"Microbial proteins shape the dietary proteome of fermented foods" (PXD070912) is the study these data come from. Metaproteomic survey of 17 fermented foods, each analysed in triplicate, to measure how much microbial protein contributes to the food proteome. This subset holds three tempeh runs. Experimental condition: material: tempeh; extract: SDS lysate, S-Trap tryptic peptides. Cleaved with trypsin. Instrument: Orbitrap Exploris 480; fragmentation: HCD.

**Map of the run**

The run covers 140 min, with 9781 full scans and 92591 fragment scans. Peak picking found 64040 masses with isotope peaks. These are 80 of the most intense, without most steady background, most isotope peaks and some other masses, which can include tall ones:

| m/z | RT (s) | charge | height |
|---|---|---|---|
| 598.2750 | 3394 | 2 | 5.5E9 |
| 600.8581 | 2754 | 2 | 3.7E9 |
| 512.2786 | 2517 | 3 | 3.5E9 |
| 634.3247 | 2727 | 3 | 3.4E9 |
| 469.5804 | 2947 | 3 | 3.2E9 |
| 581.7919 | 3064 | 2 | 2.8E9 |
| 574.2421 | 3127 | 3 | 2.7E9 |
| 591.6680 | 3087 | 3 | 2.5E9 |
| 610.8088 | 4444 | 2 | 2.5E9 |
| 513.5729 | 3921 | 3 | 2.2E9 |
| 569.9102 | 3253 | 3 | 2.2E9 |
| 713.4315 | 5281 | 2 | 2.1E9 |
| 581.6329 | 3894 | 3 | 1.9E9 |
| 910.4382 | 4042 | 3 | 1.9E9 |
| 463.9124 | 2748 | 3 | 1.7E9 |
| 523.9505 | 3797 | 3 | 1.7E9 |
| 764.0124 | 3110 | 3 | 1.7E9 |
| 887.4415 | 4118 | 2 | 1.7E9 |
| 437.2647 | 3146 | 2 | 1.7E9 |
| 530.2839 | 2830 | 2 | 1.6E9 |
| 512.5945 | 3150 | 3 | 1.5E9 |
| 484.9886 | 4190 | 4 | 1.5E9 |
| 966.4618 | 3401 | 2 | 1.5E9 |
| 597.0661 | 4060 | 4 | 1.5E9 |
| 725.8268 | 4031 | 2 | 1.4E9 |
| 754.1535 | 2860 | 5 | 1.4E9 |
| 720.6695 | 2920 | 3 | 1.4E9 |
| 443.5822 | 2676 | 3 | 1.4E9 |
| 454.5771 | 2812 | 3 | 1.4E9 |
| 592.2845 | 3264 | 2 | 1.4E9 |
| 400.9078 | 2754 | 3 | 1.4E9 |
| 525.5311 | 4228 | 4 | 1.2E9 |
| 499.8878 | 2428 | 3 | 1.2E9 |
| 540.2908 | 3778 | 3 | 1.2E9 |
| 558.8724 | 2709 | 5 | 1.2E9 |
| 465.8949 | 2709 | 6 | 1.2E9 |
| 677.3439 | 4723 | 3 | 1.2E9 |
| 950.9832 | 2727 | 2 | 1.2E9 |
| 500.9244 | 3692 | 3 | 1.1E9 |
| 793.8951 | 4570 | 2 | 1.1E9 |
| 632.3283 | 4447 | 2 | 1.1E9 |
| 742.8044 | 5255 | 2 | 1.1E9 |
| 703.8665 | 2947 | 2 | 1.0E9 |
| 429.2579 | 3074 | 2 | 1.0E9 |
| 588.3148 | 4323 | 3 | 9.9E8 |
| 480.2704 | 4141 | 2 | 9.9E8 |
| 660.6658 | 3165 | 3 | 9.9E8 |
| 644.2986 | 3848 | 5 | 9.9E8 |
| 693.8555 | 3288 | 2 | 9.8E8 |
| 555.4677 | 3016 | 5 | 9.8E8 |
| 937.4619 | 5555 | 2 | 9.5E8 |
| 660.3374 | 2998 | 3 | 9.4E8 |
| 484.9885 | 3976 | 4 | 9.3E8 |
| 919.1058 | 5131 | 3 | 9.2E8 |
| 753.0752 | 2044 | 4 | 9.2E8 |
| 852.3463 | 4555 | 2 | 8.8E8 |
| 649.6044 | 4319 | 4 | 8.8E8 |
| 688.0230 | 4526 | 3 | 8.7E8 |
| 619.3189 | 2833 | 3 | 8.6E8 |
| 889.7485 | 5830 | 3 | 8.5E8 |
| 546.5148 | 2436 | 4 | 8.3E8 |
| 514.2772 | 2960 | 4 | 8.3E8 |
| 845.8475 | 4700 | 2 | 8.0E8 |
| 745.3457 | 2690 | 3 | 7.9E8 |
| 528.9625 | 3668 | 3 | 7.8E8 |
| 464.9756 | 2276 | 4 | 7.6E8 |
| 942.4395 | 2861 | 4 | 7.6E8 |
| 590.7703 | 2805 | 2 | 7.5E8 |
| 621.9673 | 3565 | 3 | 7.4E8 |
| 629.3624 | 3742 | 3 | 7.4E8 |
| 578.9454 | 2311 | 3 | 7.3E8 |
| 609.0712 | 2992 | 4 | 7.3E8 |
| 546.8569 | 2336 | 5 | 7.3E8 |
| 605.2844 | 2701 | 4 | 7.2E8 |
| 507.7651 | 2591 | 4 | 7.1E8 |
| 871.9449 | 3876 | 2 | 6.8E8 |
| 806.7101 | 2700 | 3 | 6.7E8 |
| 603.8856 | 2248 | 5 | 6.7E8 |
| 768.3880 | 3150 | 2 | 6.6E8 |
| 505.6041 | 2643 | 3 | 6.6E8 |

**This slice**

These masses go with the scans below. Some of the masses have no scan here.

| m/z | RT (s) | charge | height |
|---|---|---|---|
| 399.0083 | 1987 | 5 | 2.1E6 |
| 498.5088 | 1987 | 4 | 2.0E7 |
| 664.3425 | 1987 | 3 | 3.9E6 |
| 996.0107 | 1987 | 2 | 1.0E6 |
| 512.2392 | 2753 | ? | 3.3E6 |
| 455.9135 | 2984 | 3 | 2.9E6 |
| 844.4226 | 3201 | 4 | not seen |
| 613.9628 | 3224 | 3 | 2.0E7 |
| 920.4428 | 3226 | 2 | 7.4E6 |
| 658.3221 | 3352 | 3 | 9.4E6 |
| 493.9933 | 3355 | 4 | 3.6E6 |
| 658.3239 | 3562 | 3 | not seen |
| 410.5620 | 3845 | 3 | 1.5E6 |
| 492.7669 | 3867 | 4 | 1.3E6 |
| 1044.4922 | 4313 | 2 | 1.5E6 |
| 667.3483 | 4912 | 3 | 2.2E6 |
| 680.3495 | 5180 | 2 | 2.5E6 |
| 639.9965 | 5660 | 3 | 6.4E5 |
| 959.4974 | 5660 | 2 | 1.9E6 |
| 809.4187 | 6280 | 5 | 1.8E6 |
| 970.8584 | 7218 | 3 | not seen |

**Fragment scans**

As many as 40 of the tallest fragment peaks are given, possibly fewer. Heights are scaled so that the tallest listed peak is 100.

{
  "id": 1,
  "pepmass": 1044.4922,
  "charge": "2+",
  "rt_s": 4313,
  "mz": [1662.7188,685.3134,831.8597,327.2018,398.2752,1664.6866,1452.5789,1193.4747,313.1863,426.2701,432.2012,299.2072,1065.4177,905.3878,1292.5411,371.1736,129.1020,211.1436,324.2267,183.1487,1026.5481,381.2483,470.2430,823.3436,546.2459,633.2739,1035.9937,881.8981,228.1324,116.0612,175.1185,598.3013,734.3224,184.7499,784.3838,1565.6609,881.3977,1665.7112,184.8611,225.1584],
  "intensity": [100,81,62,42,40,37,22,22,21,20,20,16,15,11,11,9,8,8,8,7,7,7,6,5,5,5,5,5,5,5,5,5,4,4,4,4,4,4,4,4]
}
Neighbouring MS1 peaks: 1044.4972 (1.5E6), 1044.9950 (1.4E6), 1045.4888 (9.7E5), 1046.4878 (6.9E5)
First choice: VGIGVPIC[+57.0215]VQC[+57.0215]GNTSNPC[+57.0215]R
How sure: 99%
Identified fragments: a(2) 129.10 | y(1) 175.12 | PI-CO internal 183.15 | PI internal 211.14 | VQ internal 228.13 | a(4) 299.21 | b(4) 327.20 | PIC[+57.0215] internal 371.17 | a(5) 398.28 | b(5) 426.27 | y(3) 432.20 | VPIC[+57.0215] internal 470.24 | y(4) 546.25 | PIC[+57.0215]VQ internal 598.30 | y(5) 633.27 | y(6) 734.32 | y(14)-NH3²⁺ 823.34 | y(14)²⁺ 831.86 | y(15)²⁺ 881.40 | y(15)²⁺ 13C 881.90 | y(8) 905.39 | y(9) 1065.42 | y(10) 1193.47 | y(11) 1292.54 | y(12) 1452.58 | y(13) 1565.66 | y(14) 1662.72

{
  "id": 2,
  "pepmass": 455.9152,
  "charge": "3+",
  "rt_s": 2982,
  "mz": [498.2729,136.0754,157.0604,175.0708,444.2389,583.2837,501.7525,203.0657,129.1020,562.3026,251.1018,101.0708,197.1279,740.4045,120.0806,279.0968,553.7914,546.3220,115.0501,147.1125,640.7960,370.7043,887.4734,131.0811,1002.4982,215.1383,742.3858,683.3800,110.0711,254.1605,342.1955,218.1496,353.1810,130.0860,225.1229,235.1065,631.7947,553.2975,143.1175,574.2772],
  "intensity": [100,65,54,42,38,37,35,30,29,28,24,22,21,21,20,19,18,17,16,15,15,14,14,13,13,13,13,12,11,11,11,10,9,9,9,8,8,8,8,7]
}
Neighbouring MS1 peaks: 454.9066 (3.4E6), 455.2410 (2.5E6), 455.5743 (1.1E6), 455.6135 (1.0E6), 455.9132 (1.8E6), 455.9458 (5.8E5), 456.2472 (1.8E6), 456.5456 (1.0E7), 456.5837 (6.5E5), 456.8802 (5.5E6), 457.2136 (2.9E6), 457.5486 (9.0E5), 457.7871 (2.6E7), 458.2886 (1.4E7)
First choice: ELQPRPFPRPE
How sure: 75%
Identified fragments: imm. Q 101.07 | imm. F 120.08 | a(2) 215.14 | b(2)-H2O 225.12 | b(3)-H2O 353.18 | y(4) 498.27 | y(9)-H2O²⁺ 553.30 | y(9)-NH3²⁺ 553.79 | y(9)²⁺ 562.30 | y(6) 742.39

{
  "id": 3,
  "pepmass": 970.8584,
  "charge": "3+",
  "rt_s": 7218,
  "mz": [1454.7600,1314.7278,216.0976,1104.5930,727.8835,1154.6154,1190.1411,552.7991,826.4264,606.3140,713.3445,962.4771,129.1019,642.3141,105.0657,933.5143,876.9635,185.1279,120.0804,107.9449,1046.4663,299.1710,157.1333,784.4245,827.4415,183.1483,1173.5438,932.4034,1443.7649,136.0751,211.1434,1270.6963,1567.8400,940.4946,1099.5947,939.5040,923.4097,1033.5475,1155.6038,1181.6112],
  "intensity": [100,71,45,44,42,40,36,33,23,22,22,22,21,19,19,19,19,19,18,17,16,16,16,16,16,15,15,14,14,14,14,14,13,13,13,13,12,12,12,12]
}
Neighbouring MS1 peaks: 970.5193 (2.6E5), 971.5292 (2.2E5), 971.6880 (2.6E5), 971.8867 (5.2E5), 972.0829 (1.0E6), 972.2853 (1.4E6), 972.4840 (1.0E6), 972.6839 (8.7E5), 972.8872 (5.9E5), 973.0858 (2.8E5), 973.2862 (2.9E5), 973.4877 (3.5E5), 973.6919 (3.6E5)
First choice: M[+15.9949]IGTLAGANSLLNALPEEVIQHTFNLK
How sure: 90%
Identified fragments: imm. F 120.08 | y(1)-H2O 129.10 | LNA internal 299.17 | y(12)²⁺ 727.88 | y(13)²⁺ 784.42 | y(15)²⁺ 876.96 | y(16)²⁺ 933.51 | y(21)²⁺ 1154.62 | y(22)-NH3²⁺ 1181.61 | y(22)²⁺ 1190.14 | y(12) 1454.76 | y(13) 1567.84

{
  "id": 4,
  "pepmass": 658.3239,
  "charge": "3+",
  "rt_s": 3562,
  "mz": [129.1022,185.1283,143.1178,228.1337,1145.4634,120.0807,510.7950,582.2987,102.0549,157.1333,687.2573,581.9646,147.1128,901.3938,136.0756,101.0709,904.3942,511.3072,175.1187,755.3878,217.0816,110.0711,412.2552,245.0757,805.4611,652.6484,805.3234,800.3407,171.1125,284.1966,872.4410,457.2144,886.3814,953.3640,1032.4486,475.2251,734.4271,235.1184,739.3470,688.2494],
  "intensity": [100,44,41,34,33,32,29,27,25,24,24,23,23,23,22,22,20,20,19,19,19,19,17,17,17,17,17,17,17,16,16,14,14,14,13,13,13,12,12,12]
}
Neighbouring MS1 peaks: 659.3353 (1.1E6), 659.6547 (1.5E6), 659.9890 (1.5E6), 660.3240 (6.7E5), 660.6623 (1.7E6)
First choice: DNPHWTSDSKALQAFQK
How sure: 90%
Identified fragments: imm. Q 101.07 | imm. H 110.07 | imm. F 120.08 | y(1)-H2O 129.10 | y(1) 147.11 | y(9)²⁺ 510.80 | y(15)³⁺ 581.96 | y(15)³⁺ 13C 582.30 | prec-NH3³⁺ 652.65 | y(6) 734.43 | y(13)²⁺ 755.39 | y(7) 805.46 | y(15)²⁺ 872.44 | b(8) 953.36

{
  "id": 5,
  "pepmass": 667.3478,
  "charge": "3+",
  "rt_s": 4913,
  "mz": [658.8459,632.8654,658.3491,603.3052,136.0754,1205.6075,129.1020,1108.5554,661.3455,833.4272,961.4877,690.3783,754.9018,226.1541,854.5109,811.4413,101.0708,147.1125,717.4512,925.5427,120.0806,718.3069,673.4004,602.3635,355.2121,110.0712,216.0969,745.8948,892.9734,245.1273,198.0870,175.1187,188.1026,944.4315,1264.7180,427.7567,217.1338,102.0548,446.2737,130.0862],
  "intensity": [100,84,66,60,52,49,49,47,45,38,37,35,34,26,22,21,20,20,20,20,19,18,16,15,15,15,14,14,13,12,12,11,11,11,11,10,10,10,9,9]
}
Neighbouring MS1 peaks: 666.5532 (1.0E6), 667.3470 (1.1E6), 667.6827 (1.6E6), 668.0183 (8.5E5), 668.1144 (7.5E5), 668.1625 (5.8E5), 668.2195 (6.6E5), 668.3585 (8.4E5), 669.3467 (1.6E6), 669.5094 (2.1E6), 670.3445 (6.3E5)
First choice: QSYLEDPELAHAVSLSLK
How sure: 99%
Identified fragments: a(1) 101.07 | imm. E 102.05 | imm. H 110.07 | y(1)-H2O 129.10 | y(1)-NH3 130.09 | imm. Y 136.08 | y(1) 147.11 | a(2) 188.10 | b(2)-H2O 198.09 | b(2) 216.10 | y(8)²⁺ 427.76 | y(12)²⁺ 632.87 | prec-H2O³⁺ 661.35 | y(13)²⁺ 690.38 | y(7) 717.45 | b(6)-H2O 718.31 | y(14)-H2O²⁺ 745.89 | y(14)²⁺ 754.90 | y(15)²⁺ 811.44 | y(8) 854.51 | y(16)²⁺ 892.97 | y(9) 925.54 | y(12) 1264.72

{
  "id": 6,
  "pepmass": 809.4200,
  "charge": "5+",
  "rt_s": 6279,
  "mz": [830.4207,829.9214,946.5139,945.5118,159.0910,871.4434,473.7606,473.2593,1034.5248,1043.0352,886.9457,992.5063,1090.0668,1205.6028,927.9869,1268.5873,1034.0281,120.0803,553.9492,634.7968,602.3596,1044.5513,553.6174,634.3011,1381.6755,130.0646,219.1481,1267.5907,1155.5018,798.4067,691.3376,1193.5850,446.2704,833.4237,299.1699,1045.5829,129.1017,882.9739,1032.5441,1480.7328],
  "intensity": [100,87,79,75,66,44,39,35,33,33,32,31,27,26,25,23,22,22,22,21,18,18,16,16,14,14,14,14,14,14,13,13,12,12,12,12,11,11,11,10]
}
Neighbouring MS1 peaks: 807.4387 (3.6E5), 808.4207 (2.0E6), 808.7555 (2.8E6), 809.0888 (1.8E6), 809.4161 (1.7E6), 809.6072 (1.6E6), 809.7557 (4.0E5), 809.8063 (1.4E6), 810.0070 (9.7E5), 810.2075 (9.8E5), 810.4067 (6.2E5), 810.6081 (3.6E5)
First choice: unidentified

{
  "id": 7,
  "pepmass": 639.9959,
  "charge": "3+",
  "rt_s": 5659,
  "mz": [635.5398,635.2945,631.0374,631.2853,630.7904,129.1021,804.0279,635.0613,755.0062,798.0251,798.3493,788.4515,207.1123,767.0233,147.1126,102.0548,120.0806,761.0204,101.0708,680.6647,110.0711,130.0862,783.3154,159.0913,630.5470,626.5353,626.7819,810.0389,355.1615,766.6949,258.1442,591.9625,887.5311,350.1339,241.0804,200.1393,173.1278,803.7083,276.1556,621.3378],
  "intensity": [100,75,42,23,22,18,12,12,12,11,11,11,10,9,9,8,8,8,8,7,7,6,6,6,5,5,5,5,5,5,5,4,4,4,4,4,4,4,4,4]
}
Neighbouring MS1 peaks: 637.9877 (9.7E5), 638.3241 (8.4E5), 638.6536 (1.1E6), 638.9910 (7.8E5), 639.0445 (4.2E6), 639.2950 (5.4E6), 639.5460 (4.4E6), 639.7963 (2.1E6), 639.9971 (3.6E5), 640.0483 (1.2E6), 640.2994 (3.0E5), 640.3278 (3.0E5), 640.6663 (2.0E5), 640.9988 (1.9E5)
First choice: SFDVDLPEQVSQAELIK
How sure: 90%
Identified fragments: imm. Q 101.07 | imm. E 102.05 | imm. F 120.08 | y(1)-H2O 129.10 | y(1)-NH3 130.09 | y(1) 147.11 | a(2) 207.11 | b(3) 350.13 | y(11)²⁺ 621.34 | y(7) 788.45

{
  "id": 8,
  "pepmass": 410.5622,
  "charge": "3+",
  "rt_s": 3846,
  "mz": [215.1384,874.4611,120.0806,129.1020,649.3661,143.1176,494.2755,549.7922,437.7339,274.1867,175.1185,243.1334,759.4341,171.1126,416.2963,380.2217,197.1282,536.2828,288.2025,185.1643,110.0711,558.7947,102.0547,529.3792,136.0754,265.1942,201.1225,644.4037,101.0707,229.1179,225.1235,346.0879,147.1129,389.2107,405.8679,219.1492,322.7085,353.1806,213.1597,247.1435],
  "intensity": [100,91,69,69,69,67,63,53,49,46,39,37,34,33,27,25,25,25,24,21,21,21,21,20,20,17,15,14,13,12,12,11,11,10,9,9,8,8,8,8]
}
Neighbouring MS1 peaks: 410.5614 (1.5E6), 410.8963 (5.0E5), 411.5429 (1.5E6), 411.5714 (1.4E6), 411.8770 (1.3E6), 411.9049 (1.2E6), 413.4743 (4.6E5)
First choice: LEIDDDLKLR
How sure: 99%
Identified fragments: imm. E 102.05 | y(1) 175.12 | ID-CO internal 201.12 | a(2) 215.14 | b(2)-H2O 225.12 | ID internal 229.12 | b(2) 243.13 | y(4)²⁺ 265.19 | y(2) 288.20 | y(5)²⁺ 322.71 | DDD internal 346.09 | y(6)²⁺ 380.22 | y(3) 416.30 | y(7)²⁺ 437.73 | y(8)²⁺ 494.28 | y(4) 529.38 | y(9)-H2O²⁺ 549.79 | y(9)²⁺ 558.79 | y(5) 644.40 | y(6) 759.43 | y(7) 874.46

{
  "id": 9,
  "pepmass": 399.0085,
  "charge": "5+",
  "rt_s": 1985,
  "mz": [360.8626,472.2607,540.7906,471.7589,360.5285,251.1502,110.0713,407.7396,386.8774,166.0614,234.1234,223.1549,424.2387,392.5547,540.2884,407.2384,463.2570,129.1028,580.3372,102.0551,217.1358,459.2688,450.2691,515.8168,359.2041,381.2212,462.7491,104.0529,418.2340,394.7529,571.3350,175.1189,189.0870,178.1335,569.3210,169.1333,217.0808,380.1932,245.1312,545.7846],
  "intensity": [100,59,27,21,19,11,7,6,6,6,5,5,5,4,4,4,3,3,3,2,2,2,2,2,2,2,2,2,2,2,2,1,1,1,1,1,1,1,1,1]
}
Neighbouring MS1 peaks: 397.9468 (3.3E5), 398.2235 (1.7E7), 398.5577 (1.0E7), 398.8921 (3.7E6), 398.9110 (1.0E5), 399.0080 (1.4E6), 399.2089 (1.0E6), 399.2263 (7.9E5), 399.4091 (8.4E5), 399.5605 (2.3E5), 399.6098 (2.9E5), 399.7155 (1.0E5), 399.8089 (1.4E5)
First choice: IMENQSEELEEKQKKK
How sure: 90%
Identified fragments: imm. E 102.06 | imm. M 104.05 | y(1)-H2O 129.10 | a(2) 217.14 | b(2) 245.13 | y(6)²⁺ 394.75 | y(7)-H2O²⁺ 450.27 | y(7)²⁺ 459.27 | y(8)²⁺ 515.82 | y(9)-H2O²⁺ 571.34 | y(9)²⁺ 580.34

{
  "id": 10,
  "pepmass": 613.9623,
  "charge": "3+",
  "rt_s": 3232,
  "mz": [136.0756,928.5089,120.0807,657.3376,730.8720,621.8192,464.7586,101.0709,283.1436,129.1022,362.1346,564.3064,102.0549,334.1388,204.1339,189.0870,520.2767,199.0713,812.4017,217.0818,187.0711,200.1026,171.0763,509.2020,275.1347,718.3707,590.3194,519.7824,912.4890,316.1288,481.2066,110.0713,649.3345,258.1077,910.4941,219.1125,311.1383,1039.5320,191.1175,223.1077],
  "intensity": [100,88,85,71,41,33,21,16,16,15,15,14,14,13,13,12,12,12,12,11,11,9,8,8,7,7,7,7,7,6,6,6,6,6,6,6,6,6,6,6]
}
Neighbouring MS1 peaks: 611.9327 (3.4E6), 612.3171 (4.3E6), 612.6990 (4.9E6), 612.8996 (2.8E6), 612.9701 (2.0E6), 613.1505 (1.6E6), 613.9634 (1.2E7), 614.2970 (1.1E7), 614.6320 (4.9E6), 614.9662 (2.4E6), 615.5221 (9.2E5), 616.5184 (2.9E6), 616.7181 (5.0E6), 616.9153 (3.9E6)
First choice: ESYFADAQPLQKEEGK
How sure: 99%
Identified fragments: imm. Q 101.07 | a(1) 102.05 | imm. F 120.08 | y(1)-H2O 129.10 | imm. Y 136.08 | AD internal 187.07 | a(2) 189.09 | FA-CO internal 191.12 | b(2)-H2O 199.07 | AQ internal 200.10 | y(2) 204.13 | b(2) 217.08 | FA internal 219.11 | ADA internal 258.11 | YF-CO internal 283.14 | YF internal 311.14 | FAD internal 334.14 | b(3)-H2O 362.13 | y(8)²⁺ 464.76 | b(4)-H2O 509.20 | y(9)-H2O²⁺ 519.78 | y(9)-NH3²⁺ 520.28 | y(10)²⁺ 564.31 | y(5) 590.32 | y(11)²⁺ 621.82 | y(12)²⁺ 657.34 | y(6) 718.37 | y(13)²⁺ 730.87 | y(14)²⁺ 812.40 | y(8)-H2O 910.49 | y(8) 928.51 | y(9)-NH3 1039.53

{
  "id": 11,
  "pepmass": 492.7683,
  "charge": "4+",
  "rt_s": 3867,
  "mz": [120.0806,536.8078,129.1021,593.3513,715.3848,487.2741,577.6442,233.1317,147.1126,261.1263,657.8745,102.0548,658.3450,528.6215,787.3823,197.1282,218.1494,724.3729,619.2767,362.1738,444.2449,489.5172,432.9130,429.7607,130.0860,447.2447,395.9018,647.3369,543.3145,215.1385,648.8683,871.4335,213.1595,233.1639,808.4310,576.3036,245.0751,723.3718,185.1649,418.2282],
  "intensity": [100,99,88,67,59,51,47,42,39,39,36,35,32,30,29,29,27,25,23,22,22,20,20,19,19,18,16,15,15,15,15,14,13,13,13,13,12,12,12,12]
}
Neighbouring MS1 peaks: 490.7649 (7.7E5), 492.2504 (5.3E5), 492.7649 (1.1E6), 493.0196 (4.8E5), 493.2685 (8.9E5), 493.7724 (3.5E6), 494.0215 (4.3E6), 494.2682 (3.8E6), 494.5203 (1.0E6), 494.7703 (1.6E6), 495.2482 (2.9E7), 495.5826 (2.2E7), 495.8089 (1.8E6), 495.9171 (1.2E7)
First choice: KGGTEHLGLPVFNTVAEAK
How sure: 90%
Identified fragments: imm. E 102.05 | imm. F 120.08 | y(1)-H2O 129.10 | y(1)-NH3 130.09 | y(1) 147.11 | y(2) 218.15 | y(4) 418.23 | b(9)²⁺ 447.24 | b(7) 723.37

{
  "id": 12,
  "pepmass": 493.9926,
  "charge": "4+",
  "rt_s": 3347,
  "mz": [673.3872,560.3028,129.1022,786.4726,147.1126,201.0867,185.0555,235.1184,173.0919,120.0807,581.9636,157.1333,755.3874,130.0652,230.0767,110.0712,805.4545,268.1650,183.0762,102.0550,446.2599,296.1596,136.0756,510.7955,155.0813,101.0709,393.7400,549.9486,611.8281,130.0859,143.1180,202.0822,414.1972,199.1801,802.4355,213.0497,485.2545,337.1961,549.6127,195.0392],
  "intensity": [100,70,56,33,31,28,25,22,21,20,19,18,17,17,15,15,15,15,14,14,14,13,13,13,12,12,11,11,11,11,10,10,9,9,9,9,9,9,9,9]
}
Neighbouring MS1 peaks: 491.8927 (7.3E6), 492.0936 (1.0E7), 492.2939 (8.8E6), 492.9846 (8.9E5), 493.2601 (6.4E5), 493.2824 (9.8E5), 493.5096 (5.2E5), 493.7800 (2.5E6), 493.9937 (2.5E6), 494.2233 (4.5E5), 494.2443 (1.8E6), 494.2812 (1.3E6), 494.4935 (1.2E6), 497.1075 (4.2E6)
Same neutral mass as scan 4, at another charge, but 4 min earlier. Recurring here: that scan's y(1), y(7), y(9)²⁺, y(13)²⁺ and y(15)³⁺.
First choice: DNPHWTSDSKALQAFQK
How sure: 90%
Identified fragments: imm. Q 101.07 | imm. H 110.07 | imm. F 120.08 | y(1)-H2O 129.10 | y(1)-NH3 130.09 | y(1) 147.11 | a(2) 202.08 | b(2)-NH3 213.05 | b(2) 230.08 | y(9)²⁺ 510.80 | y(14)³⁺ 549.61 | y(14)³⁺ 13C 549.95 | y(15)³⁺ 581.96 | y(11)²⁺ 611.83 | y(13)²⁺ 755.39 | y(7) 805.45

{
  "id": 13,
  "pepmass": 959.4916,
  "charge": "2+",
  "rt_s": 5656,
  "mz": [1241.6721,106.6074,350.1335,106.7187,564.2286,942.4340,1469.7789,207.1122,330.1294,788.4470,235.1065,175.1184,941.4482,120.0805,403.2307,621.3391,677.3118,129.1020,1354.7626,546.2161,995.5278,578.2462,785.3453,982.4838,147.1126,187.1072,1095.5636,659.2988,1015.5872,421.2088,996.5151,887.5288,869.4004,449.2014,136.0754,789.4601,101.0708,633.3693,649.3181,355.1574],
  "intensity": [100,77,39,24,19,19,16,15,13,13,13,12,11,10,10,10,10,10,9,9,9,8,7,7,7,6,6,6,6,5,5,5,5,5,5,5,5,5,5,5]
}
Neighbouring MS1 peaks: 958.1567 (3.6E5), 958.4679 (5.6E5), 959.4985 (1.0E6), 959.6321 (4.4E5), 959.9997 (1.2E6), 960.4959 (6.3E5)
The same neutral mass as scan 7, at another charge and at about the same time. The peaks in common include scan 7's b(3), y(1), y(7) and y(11)²⁺.
First choice: SFDVDLPEQVSQAELIK
How sure: 99%
Identified fragments: imm. Q 101.07 | imm. F 120.08 | y(1)-H2O 129.10 | y(1) 147.11 | VS internal 187.11 | a(2) 207.11 | b(2) 235.11 | DVD internal 330.13 | b(3) 350.13 | PEQ internal 355.16 | a(4) 421.21 | b(4) 449.20 | b(5)-H2O 546.22 | b(5) 564.23 | y(11)²⁺ 621.34 | a(6) 649.32 | b(6)-H2O 659.30 | b(6) 677.31 | y(7) 788.45 | y(11) 1241.67 | y(12) 1354.76 | y(13) 1469.78

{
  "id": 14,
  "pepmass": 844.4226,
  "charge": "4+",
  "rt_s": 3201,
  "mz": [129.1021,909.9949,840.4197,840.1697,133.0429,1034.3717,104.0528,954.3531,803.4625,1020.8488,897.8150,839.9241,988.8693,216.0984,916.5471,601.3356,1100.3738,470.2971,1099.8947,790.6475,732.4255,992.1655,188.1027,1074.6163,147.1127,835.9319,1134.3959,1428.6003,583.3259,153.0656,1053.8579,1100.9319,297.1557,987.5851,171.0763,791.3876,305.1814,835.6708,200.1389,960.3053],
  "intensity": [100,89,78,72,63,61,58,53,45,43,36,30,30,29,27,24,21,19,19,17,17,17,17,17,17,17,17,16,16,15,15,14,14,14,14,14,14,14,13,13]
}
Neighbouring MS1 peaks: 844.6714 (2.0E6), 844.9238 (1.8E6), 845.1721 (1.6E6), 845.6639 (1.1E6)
First choice: NTVSSDHQENTGSAKPSTISSATSAIADKAISAK
How sure: 90%
Identified fragments: y(1)-H2O 129.10 | y(1) 147.11 | a(2) 188.10 | y(2)-H2O 200.14 | b(2) 216.10 | b(3)-H2O 297.16 | y(3) 305.18 | y(7) 732.43 | y(32)⁴⁺ 790.65 | y(8) 803.46 | prec-H2O⁴⁺ 839.92 | prec-NH3⁴⁺ 840.17 | prec-NH3⁴⁺ 13C 840.42 | y(19)²⁺ 909.99 | y(9) 916.55 | y(10) 987.59 | y(31)³⁺ 1020.85 | y(32)³⁺ 1053.86 | y(11) 1074.62 | b(14) 1428.60

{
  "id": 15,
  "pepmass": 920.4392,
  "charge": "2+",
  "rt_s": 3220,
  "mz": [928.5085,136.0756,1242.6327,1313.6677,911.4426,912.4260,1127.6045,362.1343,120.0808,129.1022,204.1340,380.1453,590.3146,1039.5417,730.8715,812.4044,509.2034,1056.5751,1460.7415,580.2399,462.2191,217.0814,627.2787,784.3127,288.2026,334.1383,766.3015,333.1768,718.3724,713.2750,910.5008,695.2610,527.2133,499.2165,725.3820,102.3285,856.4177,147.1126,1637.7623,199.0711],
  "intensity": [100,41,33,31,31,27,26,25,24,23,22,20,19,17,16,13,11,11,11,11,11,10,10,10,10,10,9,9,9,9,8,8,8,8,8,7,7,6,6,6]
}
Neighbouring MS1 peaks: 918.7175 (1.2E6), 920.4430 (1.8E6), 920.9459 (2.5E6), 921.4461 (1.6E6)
Same neutral mass as scan 10, in a different charge state and at about the same time. The peaks in common include that scan's b(2), y(2), y(5), y(6), y(8), y(13)²⁺ and y(14)²⁺.
First choice: ESYFADAQPLQKEEGK
How sure: 99%
Identified fragments: imm. F 120.08 | y(1)-H2O 129.10 | imm. Y 136.08 | y(1) 147.11 | b(2)-H2O 199.07 | y(2) 204.13 | b(2) 217.08 | y(3) 333.18 | FAD internal 334.14 | b(3)-H2O 362.13 | b(3) 380.15 | y(4) 462.22 | a(4) 499.22 | b(4)-H2O 509.20 | b(4) 527.21 | b(5)-H2O 580.24 | y(5) 590.31 | b(6)-H2O 695.26 | b(6) 713.28 | y(6) 718.37 | PLQKEE internal 725.38 | y(13)²⁺ 730.87 | b(7)-H2O 766.30 | b(7) 784.31 | y(14)²⁺ 812.40 | y(8)-H2O 910.50 | prec-H2O²⁺ 911.44 | y(8) 928.51 | y(9)-NH3 1039.54 | y(9) 1056.58 | y(10) 1127.60 | y(11) 1242.63 | y(12) 1313.67 | y(13) 1460.74

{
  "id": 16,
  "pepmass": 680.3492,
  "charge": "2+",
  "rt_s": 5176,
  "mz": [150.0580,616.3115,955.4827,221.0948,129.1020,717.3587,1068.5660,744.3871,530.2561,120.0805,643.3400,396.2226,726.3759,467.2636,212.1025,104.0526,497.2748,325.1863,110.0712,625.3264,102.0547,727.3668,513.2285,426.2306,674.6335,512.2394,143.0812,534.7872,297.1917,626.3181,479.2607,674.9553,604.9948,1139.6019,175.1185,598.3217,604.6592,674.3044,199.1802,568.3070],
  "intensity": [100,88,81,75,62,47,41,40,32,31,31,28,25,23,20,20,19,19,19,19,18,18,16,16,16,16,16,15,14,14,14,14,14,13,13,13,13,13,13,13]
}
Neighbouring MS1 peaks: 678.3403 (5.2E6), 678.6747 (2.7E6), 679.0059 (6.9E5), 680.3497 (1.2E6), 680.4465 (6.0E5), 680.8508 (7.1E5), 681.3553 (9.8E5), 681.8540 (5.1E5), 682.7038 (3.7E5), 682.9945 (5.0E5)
First choice: ATGSNVITPGGLAAM
How sure: 99%
Identified fragments: imm. M 104.05 | AA internal 143.08 | y(1) 150.06 | b(3)-H2O 212.10 | y(2) 221.09 | PGGL internal 325.19 | PGGLA internal 396.22 | PGGLAA internal 467.26 | b(6)-NH3 513.23 | b(6) 530.26 | y(7) 616.31 | b(7)-H2O 625.33 | b(7)-NH3 626.32 | b(7) 643.34 | y(8) 717.36 | b(8)-H2O 726.38 | b(8)-NH3 727.37 | b(8) 744.39 | b(11) 955.48 | b(12) 1068.57 | b(13) 1139.60

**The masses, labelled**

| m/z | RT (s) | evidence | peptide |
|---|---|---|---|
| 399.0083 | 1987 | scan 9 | IMENQSEELEEKQKKK |
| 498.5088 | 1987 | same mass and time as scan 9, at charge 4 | IMENQSEELEEKQKKK |
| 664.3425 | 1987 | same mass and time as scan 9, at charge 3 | IMENQSEELEEKQKKK |
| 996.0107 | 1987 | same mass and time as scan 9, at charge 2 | IMENQSEELEEKQKKK |
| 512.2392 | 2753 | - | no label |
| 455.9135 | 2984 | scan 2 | ELQPRPFPRPE (uncertain) |
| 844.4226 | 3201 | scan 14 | NTVSSDHQENTGSAKPSTISSATSAIADKAISAK |
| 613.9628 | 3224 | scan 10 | ESYFADAQPLQKEEGK |
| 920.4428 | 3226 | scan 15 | ESYFADAQPLQKEEGK |
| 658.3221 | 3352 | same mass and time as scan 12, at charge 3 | DNPHWTSDSKALQAFQK |
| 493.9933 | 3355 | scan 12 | DNPHWTSDSKALQAFQK |
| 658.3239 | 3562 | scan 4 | DNPHWTSDSKALQAFQK |
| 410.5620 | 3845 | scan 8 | LEIDDDLKLR |
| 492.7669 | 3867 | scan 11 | KGGTEHLGLPVFNTVAEAK |
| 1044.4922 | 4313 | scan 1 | VGIGVPIC[+57.0215]VQC[+57.0215]GNTSNPC[+57.0215]R |
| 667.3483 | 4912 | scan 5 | QSYLEDPELAHAVSLSLK |
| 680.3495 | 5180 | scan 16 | ATGSNVITPGGLAAM |
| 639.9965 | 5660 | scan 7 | SFDVDLPEQVSQAELIK |
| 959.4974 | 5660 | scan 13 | SFDVDLPEQVSQAELIK |
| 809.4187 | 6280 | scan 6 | no label |
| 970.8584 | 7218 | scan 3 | M[+15.9949]IGTLAGANSLLNALPEEVIQHTFNLK |